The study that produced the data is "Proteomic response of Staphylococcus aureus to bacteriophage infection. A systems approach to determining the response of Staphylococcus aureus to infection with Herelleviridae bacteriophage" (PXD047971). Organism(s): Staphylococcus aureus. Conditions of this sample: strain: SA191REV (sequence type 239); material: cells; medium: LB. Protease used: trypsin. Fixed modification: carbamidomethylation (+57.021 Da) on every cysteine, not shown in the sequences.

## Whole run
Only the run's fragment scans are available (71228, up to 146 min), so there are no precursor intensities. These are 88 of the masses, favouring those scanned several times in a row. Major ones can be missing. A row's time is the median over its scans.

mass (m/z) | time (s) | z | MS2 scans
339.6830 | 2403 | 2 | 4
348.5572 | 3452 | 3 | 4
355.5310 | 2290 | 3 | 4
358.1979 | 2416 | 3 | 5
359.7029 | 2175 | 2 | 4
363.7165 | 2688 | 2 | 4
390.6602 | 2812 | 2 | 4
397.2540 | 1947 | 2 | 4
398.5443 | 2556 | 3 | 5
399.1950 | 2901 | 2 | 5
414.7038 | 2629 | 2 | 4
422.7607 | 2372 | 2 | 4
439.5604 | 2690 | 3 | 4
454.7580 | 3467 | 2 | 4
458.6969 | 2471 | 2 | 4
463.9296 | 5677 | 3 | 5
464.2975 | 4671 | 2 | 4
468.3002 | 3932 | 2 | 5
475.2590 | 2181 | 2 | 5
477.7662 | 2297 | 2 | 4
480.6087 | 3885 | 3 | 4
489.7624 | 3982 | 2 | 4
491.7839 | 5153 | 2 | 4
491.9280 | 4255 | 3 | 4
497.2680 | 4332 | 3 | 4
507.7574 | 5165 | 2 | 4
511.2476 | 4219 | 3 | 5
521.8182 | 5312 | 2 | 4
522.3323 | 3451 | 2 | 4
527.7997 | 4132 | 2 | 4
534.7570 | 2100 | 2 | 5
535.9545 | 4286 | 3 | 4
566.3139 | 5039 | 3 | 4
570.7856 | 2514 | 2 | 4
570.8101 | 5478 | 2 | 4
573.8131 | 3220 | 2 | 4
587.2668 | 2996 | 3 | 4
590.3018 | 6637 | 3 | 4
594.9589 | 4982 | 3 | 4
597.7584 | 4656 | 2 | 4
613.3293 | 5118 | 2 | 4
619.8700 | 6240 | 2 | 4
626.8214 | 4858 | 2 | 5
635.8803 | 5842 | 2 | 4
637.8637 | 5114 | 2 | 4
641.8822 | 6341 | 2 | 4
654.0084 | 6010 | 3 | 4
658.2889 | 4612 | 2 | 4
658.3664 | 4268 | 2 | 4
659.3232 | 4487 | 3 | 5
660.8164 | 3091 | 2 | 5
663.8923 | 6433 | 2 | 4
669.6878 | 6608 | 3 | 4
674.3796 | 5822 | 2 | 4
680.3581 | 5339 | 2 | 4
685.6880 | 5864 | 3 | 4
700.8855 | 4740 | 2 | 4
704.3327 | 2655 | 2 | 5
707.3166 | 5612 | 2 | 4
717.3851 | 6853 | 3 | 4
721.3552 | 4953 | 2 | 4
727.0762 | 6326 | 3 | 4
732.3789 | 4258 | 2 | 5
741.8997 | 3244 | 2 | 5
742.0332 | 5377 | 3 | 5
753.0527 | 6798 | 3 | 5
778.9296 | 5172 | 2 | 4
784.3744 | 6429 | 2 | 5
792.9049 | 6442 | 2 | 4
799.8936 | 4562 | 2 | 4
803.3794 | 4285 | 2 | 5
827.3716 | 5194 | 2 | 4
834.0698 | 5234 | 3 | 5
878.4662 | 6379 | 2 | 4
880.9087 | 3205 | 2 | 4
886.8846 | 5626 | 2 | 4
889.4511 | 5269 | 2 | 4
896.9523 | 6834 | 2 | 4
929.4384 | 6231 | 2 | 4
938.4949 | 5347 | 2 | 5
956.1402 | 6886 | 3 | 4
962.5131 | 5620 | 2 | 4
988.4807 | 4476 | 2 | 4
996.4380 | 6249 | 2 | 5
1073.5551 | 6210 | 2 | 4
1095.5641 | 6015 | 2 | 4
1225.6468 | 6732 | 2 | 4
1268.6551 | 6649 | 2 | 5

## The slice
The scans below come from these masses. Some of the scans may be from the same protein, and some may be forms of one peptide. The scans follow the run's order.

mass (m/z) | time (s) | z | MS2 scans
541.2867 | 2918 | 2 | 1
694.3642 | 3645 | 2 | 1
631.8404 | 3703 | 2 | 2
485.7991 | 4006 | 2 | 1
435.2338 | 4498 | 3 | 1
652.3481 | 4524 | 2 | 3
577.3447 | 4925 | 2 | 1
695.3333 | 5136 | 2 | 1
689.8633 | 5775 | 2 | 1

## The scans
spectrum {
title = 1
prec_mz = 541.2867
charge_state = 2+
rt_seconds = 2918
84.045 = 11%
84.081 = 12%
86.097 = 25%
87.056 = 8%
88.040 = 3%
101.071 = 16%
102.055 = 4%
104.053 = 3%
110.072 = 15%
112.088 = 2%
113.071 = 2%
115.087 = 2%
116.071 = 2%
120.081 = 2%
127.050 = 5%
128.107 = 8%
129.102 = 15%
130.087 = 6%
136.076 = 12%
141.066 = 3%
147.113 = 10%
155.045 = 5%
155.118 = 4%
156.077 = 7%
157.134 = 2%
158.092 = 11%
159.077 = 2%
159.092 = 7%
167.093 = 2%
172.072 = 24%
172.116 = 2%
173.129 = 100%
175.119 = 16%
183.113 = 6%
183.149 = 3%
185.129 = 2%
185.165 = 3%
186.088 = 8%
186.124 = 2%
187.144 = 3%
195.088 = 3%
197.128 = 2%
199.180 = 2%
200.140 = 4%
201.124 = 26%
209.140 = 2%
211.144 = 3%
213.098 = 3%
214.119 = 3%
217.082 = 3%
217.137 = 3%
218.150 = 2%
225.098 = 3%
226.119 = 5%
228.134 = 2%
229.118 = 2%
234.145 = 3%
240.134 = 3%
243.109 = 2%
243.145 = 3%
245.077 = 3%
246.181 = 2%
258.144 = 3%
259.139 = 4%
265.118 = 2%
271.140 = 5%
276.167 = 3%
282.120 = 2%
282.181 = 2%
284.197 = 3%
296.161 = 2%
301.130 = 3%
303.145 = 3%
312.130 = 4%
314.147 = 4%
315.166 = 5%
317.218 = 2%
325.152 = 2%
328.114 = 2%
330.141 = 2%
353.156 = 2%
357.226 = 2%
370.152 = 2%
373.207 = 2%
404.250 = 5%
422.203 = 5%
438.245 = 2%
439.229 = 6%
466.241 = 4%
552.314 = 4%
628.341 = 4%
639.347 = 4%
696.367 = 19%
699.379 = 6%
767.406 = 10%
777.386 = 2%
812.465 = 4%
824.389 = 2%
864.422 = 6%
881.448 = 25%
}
Best hit: TVNAGSIYTR, 99%
Source protein: Abi-alpha protein (rep, Q84BP2)
Fragment ions: {"y1": 175.119, "y2": 276.167, "y3": 439.229, "y4": 552.314, "y5": 639.347, "y6": 696.367, "y7": 767.406, "y8": 881.448, "b2": 201.124, "b3": 315.166, "y1-17": 158.092, "y2-17": 259.139, "y3-17": 422.203, "y8-17": 864.422, "b2-18": 183.113, "a2": 173.129, "internal NA": 186.088, "internal VN-28": 186.124, "internal VN": 214.119, "internal GSI-18": 240.134, "internal NAG": 243.109, "internal GSI": 258.144, "internal YT": 265.118, "internal NAGS": 330.141, "imm L/I": 86.097, "imm N": 87.056, "imm R-17": 112.088, "imm Y": 136.076}

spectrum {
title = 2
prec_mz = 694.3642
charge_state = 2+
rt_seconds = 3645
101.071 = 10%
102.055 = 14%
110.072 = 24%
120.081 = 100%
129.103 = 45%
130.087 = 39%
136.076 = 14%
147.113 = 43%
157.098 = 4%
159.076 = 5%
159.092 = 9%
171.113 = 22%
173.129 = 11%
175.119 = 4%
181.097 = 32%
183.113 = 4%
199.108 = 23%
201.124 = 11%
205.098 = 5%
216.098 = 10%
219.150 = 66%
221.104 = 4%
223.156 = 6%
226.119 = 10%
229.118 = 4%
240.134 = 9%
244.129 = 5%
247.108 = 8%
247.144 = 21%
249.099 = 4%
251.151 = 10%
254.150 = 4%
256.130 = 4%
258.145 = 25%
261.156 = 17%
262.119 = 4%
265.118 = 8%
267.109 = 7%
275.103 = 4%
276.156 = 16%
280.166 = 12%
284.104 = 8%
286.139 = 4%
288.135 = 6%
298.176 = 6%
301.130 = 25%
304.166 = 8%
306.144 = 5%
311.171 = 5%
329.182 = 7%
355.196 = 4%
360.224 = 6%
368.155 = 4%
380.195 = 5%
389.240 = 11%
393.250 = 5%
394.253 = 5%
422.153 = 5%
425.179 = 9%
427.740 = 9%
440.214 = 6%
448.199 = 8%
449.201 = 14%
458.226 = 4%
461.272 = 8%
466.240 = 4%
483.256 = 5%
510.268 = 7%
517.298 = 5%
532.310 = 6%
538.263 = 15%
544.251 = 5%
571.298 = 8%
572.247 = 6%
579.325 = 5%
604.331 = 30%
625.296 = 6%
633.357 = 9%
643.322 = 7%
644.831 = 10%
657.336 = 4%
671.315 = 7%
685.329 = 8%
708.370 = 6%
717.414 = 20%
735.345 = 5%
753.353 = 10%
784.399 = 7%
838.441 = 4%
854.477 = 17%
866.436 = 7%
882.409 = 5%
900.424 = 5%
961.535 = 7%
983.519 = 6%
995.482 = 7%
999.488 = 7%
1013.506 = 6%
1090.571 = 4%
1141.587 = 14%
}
Best hit: VFGTEHLSQLEK, 99%
Source protein: Abi-alpha protein (rep, Q84BP2)
Fragment ions: {"y1": 147.113, "y2": 276.156, "y3": 389.240, "y4": 517.298, "y5": 604.331, "y6": 717.414, "y7": 854.477, "y7(2+)": 427.740, "y8": 983.519, "y10": 1141.587, "y10(2+)": 571.298, "y11(2+)": 644.831, "b2": 247.144, "b3": 304.166, "b6": 671.315, "b7": 784.399, "b9": 999.488, "y1-18": 129.103, "y1-17": 130.087, "y2-18": 258.145, "y8-18(2+)": 483.256, "a2": 219.150, "a6": 643.322, "internal GT": 159.076, "internal LS-28": 173.129, "internal LS-18": 183.113, "internal LS": 201.124, "internal FG": 205.098, "internal SQ": 216.098, "internal HL-28": 223.156, "internal EH-18": 249.099, "internal HL": 251.151, "internal EH": 267.109, "internal FGT-18": 288.135, "internal FGT": 306.144, "internal LSQ-18": 311.171, "internal LSQ": 329.182, "internal TEH": 368.155, "internal EHL": 380.195, "internal GTEH": 425.179, "internal SQLE": 458.226, "internal HLSQ": 466.240, "imm Q": 101.071, "imm E": 102.055, "imm H": 110.072, "imm F": 120.081}

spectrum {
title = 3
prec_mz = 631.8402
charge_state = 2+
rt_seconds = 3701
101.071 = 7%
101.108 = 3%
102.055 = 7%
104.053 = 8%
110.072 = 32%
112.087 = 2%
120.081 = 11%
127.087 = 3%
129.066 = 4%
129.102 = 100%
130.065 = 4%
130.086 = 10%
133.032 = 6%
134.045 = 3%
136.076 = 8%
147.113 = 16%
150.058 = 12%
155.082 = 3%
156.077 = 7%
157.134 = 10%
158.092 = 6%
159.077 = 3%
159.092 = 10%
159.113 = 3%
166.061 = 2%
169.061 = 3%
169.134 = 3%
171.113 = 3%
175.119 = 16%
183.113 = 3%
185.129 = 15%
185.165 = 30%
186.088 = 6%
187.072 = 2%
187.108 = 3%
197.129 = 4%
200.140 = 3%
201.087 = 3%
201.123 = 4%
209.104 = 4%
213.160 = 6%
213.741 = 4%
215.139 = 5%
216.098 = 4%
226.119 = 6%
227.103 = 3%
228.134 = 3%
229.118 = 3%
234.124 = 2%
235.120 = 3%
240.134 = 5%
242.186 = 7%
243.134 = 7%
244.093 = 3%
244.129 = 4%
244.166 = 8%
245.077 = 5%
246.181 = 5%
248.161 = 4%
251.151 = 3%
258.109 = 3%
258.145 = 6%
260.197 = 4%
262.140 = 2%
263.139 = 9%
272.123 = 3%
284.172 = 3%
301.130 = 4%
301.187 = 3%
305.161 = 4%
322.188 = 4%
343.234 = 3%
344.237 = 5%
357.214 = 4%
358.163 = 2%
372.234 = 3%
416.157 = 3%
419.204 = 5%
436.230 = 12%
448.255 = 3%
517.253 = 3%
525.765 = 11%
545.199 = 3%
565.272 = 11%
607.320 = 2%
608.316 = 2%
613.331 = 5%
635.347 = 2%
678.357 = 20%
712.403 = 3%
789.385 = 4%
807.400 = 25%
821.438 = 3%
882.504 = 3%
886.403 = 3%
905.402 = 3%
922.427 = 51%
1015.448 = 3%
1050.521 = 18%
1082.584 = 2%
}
Best hit: VLKDELENFR, 99%
Source protein: Abi-alpha protein (rep, Q84BP2)
Fragment ions: {"y1": 175.119, "y2": 322.188, "y3": 436.230, "y4": 565.272, "y5": 678.357, "y6": 807.400, "y7": 922.427, "y8": 1050.521, "y8(2+)": 525.765, "b2": 213.160, "y1-17": 158.092, "y2-17": 305.161, "y3-17": 419.204, "y6-18": 789.385, "y7-17": 905.402, "y8-17(2+)": 517.253, "a2": 185.165, "internal LKD": 357.214, "internal DEL": 358.163, "imm K": 101.108, "imm E": 102.055, "imm R-17": 112.087, "imm F": 120.081}

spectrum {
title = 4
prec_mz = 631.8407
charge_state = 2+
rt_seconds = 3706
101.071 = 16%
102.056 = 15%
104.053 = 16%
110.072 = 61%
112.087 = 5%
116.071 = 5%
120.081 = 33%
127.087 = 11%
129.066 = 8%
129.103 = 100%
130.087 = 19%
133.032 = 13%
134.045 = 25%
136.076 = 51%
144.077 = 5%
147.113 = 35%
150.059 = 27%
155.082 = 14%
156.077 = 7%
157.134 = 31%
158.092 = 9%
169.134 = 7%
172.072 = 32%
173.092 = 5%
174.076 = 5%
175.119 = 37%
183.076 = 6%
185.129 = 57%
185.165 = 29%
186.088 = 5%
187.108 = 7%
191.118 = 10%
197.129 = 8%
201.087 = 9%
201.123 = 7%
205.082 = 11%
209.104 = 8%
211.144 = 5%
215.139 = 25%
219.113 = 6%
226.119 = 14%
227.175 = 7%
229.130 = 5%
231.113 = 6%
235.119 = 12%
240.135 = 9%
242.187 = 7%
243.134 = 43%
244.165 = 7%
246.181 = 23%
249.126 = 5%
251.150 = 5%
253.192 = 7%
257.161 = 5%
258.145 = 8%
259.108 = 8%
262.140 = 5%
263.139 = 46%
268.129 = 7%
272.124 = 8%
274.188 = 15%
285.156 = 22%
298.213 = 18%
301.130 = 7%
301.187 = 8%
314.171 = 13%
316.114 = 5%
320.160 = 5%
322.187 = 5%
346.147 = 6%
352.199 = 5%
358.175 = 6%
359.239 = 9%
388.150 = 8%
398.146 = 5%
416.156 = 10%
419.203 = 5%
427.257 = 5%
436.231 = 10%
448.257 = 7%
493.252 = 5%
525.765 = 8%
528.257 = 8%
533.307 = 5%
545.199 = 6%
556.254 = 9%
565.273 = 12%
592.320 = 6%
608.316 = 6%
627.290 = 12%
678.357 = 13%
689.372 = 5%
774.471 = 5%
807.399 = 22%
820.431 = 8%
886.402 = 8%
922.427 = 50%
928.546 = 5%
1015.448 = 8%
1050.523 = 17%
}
Same precursor as scan 3 and at about the same time. Shared peaks include that scan's y2, y3, y4, y5, y6, y7, y8 and y8(2+).
Best hit: VLKDELENFR, 99%
Source protein: Abi-alpha protein (rep, Q84BP2)
Fragment ions: {"y1": 175.119, "y2": 322.187, "y3": 436.231, "y4": 565.273, "y5": 678.357, "y6": 807.399, "y7": 922.427, "y8": 1050.523, "y8(2+)": 525.765, "y1-17": 158.092, "y3-17": 419.203, "a2": 185.165, "imm E": 102.056, "imm R-17": 112.087, "imm F": 120.081}

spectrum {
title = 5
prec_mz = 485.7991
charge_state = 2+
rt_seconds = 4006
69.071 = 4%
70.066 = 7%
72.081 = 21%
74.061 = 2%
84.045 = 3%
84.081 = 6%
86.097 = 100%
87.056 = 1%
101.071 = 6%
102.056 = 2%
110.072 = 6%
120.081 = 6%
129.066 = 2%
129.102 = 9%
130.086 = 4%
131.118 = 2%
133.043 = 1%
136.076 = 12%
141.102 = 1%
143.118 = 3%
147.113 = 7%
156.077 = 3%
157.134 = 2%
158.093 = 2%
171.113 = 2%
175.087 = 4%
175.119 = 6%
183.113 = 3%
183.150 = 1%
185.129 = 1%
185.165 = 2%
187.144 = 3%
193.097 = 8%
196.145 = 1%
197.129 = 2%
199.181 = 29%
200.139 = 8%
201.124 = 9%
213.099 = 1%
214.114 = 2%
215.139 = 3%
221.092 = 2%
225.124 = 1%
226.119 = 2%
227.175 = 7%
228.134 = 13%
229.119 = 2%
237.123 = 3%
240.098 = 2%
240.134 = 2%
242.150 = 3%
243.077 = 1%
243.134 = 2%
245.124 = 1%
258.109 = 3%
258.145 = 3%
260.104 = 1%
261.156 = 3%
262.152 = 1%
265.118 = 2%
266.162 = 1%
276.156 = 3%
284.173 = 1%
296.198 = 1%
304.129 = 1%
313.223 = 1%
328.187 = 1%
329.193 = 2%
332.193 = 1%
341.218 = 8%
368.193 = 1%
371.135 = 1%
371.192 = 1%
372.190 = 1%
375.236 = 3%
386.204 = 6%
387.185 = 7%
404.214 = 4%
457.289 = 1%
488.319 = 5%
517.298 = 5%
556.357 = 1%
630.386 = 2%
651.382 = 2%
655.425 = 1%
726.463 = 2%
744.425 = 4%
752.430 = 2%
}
Best hit: IINLIQEK, 99%
Source protein: Abi-alpha protein (rep, Q84BP2)
Fragment ions: {"y1": 147.113, "y2": 276.156, "y3": 404.214, "y4": 517.298, "y5": 630.386, "y6": 744.425, "b2": 227.175, "b3": 341.218, "y1-18": 129.102, "y1-17": 130.086, "y2-18": 258.145, "y3-18": 386.204, "y3-17": 387.185, "a2": 199.181, "a3": 313.223, "internal IN-28": 200.139, "internal IN": 228.134, "internal QE-18": 240.098, "internal IQ": 242.150, "internal QE": 258.109, "internal IQE": 371.192, "imm E-18": 84.045, "imm K-17": 84.081, "imm L/I": 86.097, "imm N": 87.056, "imm Q": 101.071, "imm E": 102.056}

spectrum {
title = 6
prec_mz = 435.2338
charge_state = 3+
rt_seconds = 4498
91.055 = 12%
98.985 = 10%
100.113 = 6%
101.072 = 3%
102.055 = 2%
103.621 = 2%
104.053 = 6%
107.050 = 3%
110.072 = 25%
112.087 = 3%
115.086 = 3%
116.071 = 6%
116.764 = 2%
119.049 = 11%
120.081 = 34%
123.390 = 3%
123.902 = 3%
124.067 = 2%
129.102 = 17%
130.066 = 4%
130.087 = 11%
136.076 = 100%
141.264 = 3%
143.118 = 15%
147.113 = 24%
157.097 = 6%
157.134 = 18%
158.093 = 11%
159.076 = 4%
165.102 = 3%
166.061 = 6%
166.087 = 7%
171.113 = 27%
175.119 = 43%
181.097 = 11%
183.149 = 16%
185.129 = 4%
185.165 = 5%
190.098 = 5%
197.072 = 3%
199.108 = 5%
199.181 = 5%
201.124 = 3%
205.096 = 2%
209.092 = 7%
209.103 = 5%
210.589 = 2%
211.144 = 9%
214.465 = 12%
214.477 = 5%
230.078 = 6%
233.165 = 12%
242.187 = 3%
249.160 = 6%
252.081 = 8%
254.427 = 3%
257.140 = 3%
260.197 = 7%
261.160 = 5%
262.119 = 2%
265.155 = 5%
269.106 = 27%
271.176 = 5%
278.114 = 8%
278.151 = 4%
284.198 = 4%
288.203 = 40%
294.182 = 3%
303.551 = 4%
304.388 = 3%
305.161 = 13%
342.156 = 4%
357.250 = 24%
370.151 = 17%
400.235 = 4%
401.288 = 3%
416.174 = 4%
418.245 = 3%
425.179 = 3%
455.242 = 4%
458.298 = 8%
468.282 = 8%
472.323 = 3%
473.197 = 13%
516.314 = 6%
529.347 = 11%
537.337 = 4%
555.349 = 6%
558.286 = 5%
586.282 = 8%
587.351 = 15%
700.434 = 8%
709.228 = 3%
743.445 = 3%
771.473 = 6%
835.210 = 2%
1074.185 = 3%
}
Best hit: MHFGLYPTPIK, 99%
Source protein: Abi-alpha protein (rep, Q84BP2)
Fragment ions: {"y1": 147.113, "y2": 260.197, "y3": 357.250, "y4": 458.298, "y5": 555.349, "b2": 269.106, "b3": 416.174, "b4": 473.197, "b5": 586.282, "y1-18": 129.102, "y1-17": 130.087, "y2-18": 242.187, "y5-18": 537.337, "a5": 558.286, "internal HFG": 342.156, "internal HFGL": 455.242, "imm M": 104.053, "imm H": 110.072, "imm F": 120.081, "imm Y": 136.076}
Apparently also in the isolation window: VAIAIDLR (2+, m/z 435.77): b2 171.113, y1 175.119, b3 284.198, y2 288.203, y4 516.314, y5 587.351, y6 700.434, y7 771.473

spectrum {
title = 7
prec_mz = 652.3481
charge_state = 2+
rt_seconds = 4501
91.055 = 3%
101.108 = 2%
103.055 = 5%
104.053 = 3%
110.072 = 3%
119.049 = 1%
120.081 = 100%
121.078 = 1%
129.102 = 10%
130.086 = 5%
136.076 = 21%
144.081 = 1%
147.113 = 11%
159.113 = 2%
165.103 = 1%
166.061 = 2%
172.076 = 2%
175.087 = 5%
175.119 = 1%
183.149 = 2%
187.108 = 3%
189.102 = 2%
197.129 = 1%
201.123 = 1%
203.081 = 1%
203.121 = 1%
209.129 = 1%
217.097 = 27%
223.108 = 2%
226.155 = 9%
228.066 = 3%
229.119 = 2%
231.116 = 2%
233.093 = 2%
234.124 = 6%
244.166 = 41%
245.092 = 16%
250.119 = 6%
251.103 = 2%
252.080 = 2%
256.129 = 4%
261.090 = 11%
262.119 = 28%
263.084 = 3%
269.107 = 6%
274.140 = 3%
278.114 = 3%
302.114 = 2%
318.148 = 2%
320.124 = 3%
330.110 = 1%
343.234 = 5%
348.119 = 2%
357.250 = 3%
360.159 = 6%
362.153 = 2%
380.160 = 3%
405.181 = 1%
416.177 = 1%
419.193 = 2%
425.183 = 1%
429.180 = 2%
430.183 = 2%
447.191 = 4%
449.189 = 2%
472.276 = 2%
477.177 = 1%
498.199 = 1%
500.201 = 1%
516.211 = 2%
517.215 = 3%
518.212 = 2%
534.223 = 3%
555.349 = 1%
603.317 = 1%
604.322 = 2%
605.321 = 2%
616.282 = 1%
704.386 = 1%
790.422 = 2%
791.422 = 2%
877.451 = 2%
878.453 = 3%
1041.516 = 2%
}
Same neutral mass as scan 6, at another charge and at about the same time. Recurring here: scan 6's b2, b3, y1, y3 and y5.
Best hit: MHFGLYPTPIK, 80%; or MHFGLYPTIPK, 10%
Two adjacent residues could be the other way round.
Source protein: Abi-alpha protein (rep, Q84BP2), if the peptide is right
Fragment ions, taking the likeliest candidate: {"y1": 147.113, "y3": 357.250, "y5": 555.349, "b2": 269.107, "b3": 416.177, "y1-18": 129.102, "y1-17": 130.086, "imm K": 101.108, "imm M": 104.053, "imm H": 110.072, "imm F": 120.081, "imm Y": 136.076}
Apparently also in the isolation window: FNYSSVMEVPK (2+, m/z 650.82): y2 244.166, b2 262.119, y3 343.234, b3 425.183, y4 472.276, y5 603.317

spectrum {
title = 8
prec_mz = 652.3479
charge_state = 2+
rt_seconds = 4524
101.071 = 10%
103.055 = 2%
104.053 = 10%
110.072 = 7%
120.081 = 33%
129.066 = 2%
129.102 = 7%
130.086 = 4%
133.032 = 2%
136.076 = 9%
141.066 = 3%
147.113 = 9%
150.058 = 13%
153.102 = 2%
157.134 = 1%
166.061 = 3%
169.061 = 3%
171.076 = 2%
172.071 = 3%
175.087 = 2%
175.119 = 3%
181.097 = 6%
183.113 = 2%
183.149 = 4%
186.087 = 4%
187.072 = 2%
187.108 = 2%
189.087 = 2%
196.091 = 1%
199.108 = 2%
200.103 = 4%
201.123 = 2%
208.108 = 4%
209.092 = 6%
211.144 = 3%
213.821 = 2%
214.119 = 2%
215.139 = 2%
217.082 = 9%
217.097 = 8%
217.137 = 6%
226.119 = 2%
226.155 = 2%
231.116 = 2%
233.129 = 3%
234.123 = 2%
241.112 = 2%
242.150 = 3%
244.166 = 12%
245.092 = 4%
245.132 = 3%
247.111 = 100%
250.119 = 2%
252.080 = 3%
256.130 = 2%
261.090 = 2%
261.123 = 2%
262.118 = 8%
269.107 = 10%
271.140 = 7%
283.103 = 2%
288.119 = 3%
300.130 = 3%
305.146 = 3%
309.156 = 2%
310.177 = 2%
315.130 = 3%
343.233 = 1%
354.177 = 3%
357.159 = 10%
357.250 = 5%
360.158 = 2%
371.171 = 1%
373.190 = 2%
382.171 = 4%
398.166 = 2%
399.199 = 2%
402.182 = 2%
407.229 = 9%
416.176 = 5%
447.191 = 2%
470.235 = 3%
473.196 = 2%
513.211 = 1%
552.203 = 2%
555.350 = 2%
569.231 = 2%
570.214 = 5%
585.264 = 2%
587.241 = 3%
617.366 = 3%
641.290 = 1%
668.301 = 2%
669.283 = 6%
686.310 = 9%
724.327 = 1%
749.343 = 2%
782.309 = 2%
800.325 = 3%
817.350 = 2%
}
Same neutral mass as scan 6, at another charge and at about the same time. Shared peaks include that scan's b2, b3, b4, y1, y3 and y5.
Best hit: MHFGLYPTPIK, 95%
Source protein: Abi-alpha protein (rep, Q84BP2)
Fragment ions: {"y1": 147.113, "y3": 357.250, "y5": 555.350, "b2": 269.107, "b3": 416.176, "b4": 473.196, "b6": 749.343, "y1-18": 129.102, "y1-17": 130.086, "b3-18": 398.166, "a2": 241.112, "imm M": 104.053, "imm H": 110.072, "imm F": 120.081, "imm Y": 136.076}

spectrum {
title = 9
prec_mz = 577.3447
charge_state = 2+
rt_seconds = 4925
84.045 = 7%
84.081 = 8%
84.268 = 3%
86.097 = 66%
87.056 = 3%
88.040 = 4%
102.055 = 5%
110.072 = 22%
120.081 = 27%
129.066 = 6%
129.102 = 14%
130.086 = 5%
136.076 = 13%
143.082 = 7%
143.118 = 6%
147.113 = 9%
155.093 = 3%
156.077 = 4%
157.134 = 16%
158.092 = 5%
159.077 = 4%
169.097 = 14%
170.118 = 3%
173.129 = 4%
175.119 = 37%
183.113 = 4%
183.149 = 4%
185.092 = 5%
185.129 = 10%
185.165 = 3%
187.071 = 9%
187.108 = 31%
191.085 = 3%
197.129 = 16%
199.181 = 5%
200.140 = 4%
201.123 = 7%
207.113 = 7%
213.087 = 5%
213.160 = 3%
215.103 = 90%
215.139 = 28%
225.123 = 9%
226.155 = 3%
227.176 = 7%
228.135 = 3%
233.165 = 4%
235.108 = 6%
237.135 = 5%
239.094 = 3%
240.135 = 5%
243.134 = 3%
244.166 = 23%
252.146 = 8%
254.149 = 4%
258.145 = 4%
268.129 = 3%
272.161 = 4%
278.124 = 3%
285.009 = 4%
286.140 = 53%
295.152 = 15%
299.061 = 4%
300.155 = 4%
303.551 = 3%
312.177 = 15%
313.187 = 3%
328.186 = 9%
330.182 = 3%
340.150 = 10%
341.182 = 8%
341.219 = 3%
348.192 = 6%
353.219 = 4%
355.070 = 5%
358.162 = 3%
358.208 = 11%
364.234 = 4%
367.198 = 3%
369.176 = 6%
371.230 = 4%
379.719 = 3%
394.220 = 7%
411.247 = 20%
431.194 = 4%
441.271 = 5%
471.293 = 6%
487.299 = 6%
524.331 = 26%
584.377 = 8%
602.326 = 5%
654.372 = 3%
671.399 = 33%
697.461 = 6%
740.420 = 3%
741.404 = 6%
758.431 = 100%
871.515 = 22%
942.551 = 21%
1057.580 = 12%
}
Best hit: EIDVIIINPK, 99%
Source protein: Abi-alpha protein (rep, Q84BP2)
Fragment ions: {"y1": 147.113, "y2": 244.166, "y3": 358.208, "y4": 471.293, "y5": 584.377, "y6": 697.461, "b2": 243.134, "b3": 358.162, "y1-18": 129.102, "y1-17": 130.086, "y2-18": 226.155, "y3-17": 341.182, "b2-18": 225.123, "b3-18": 340.150, "a1": 102.055, "a2": 215.139, "imm E-18": 84.045, "imm K-17": 84.081, "imm L/I": 86.097, "imm N": 87.056, "imm D": 88.040}

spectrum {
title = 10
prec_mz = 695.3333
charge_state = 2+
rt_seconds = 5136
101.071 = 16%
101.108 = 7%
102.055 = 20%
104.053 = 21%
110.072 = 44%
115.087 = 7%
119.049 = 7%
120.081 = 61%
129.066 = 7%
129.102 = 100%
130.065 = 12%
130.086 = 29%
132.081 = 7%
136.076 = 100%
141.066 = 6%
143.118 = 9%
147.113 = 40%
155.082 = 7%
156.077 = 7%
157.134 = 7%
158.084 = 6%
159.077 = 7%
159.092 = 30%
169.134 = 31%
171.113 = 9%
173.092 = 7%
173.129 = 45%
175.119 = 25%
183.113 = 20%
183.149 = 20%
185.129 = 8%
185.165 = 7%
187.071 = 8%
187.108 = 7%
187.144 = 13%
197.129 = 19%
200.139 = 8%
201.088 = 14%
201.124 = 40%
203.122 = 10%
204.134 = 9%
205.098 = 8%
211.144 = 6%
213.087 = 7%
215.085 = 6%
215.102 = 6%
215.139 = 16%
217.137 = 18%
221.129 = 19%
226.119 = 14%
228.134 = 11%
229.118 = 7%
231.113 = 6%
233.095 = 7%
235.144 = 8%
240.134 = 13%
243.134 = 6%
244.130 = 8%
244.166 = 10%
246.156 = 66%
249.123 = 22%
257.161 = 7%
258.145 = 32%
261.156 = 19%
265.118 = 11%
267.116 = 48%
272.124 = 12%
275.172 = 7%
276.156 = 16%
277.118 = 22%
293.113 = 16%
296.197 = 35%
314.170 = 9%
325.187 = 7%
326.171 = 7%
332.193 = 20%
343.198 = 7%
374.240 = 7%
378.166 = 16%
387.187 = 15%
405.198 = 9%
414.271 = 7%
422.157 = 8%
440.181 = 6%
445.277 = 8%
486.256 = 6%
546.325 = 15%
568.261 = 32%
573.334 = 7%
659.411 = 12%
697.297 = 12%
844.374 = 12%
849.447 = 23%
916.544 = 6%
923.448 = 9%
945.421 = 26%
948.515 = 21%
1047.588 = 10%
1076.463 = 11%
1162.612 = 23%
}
Best hit: ISLMTFEYEEK, 99%
Source protein: Abi-alpha protein (rep, Q84BP2)
Fragment ions: {"y1": 147.113, "y2": 276.156, "y3": 405.198, "y4": 568.261, "y5": 697.297, "y6": 844.374, "y7": 945.421, "y8": 1076.463, "b2": 201.124, "y1-18": 129.102, "y1-17": 130.086, "y2-18": 258.145, "y3-18": 387.187, "b2-18": 183.113, "b3-18": 296.197, "a2": 173.129, "internal TFE": 378.166, "internal EYE": 422.157, "internal FEY": 440.181, "imm K": 101.108, "imm E": 102.055, "imm M": 104.053, "imm F": 120.081, "imm Y": 136.076}
Apparently also in the isolation window: KVDVVFELVDAR (2+, m/z 695.39): y1 175.119, y2 246.156, b3 343.198, y5 573.334, y7 849.447, y8 948.515, y9 1047.588, y10 1162.612

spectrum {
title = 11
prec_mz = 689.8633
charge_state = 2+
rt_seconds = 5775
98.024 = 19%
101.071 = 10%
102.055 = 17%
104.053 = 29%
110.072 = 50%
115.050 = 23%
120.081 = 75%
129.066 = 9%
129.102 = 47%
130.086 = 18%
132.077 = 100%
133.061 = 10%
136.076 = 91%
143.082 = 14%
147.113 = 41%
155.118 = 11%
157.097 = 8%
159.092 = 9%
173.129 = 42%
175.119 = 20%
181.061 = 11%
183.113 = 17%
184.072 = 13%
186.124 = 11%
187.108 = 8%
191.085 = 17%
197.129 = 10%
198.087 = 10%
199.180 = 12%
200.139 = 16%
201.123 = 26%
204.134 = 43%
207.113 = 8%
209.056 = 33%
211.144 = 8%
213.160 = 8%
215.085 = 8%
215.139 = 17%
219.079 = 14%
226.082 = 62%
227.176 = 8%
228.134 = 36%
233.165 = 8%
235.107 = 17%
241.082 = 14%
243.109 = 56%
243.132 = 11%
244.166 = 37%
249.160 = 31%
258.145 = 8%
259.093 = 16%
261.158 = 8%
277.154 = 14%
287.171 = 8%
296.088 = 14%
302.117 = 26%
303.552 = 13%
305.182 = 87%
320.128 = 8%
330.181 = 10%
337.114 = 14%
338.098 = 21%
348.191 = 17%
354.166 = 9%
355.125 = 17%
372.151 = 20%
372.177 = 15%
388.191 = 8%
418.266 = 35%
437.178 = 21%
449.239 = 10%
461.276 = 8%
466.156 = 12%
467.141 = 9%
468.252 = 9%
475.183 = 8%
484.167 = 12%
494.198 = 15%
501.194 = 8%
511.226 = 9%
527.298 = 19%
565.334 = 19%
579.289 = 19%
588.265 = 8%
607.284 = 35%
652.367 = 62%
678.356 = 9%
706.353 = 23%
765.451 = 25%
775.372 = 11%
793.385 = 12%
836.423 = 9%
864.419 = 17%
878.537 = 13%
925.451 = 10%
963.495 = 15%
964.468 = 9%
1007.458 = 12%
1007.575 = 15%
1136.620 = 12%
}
Best hit: NQEELISFITGK, 99%
Source protein: Abi-alpha protein (rep, Q84BP2)
Fragment ions: {"y1": 147.113, "y2": 204.134, "y3": 305.182, "y4": 418.266, "y5": 565.334, "y6": 652.367, "y7": 765.451, "y8": 878.537, "y9": 1007.575, "y10": 1136.620, "b2": 243.109, "b3": 372.151, "b4": 501.194, "y1-18": 129.102, "y1-17": 130.086, "y2-18": 186.124, "y2-17": 187.108, "y3-18": 287.171, "b2-17": 226.082, "b3-17": 355.125, "b4-17": 484.167, "internal ISF-18": 330.181, "internal ISF": 348.191, "internal EEL-18": 354.166, "internal EEL": 372.177, "internal SFIT": 449.239, "internal LISF": 461.276, "imm Q": 101.071, "imm E": 102.055, "imm F": 120.081}

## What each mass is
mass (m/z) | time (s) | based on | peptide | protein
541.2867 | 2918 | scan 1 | TVNAGSIYTR | rep
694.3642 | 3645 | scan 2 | VFGTEHLSQLEK | rep
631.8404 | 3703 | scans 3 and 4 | VLKDELENFR | rep
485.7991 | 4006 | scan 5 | IINLIQEK | rep
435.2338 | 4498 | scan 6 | MHFGLYPTPIK | rep
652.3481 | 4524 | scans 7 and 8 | MHFGLYPTPIK | rep
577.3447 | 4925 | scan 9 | EIDVIIINPK | rep
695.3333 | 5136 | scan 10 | ISLMTFEYEEK | rep
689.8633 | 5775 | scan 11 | NQEELISFITGK | rep

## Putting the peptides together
- Scans 1, 2, 3, 4, 5, 6, 8, 9, 10 and 11: 8 peptides of Abi-alpha protein (rep, Q84BP2). These scans cover residues 6-13, 71-82, 92-112, 133-142, 165-175, 351-362 and 374-383 of its 384 residues. Scan 7 may belong here too.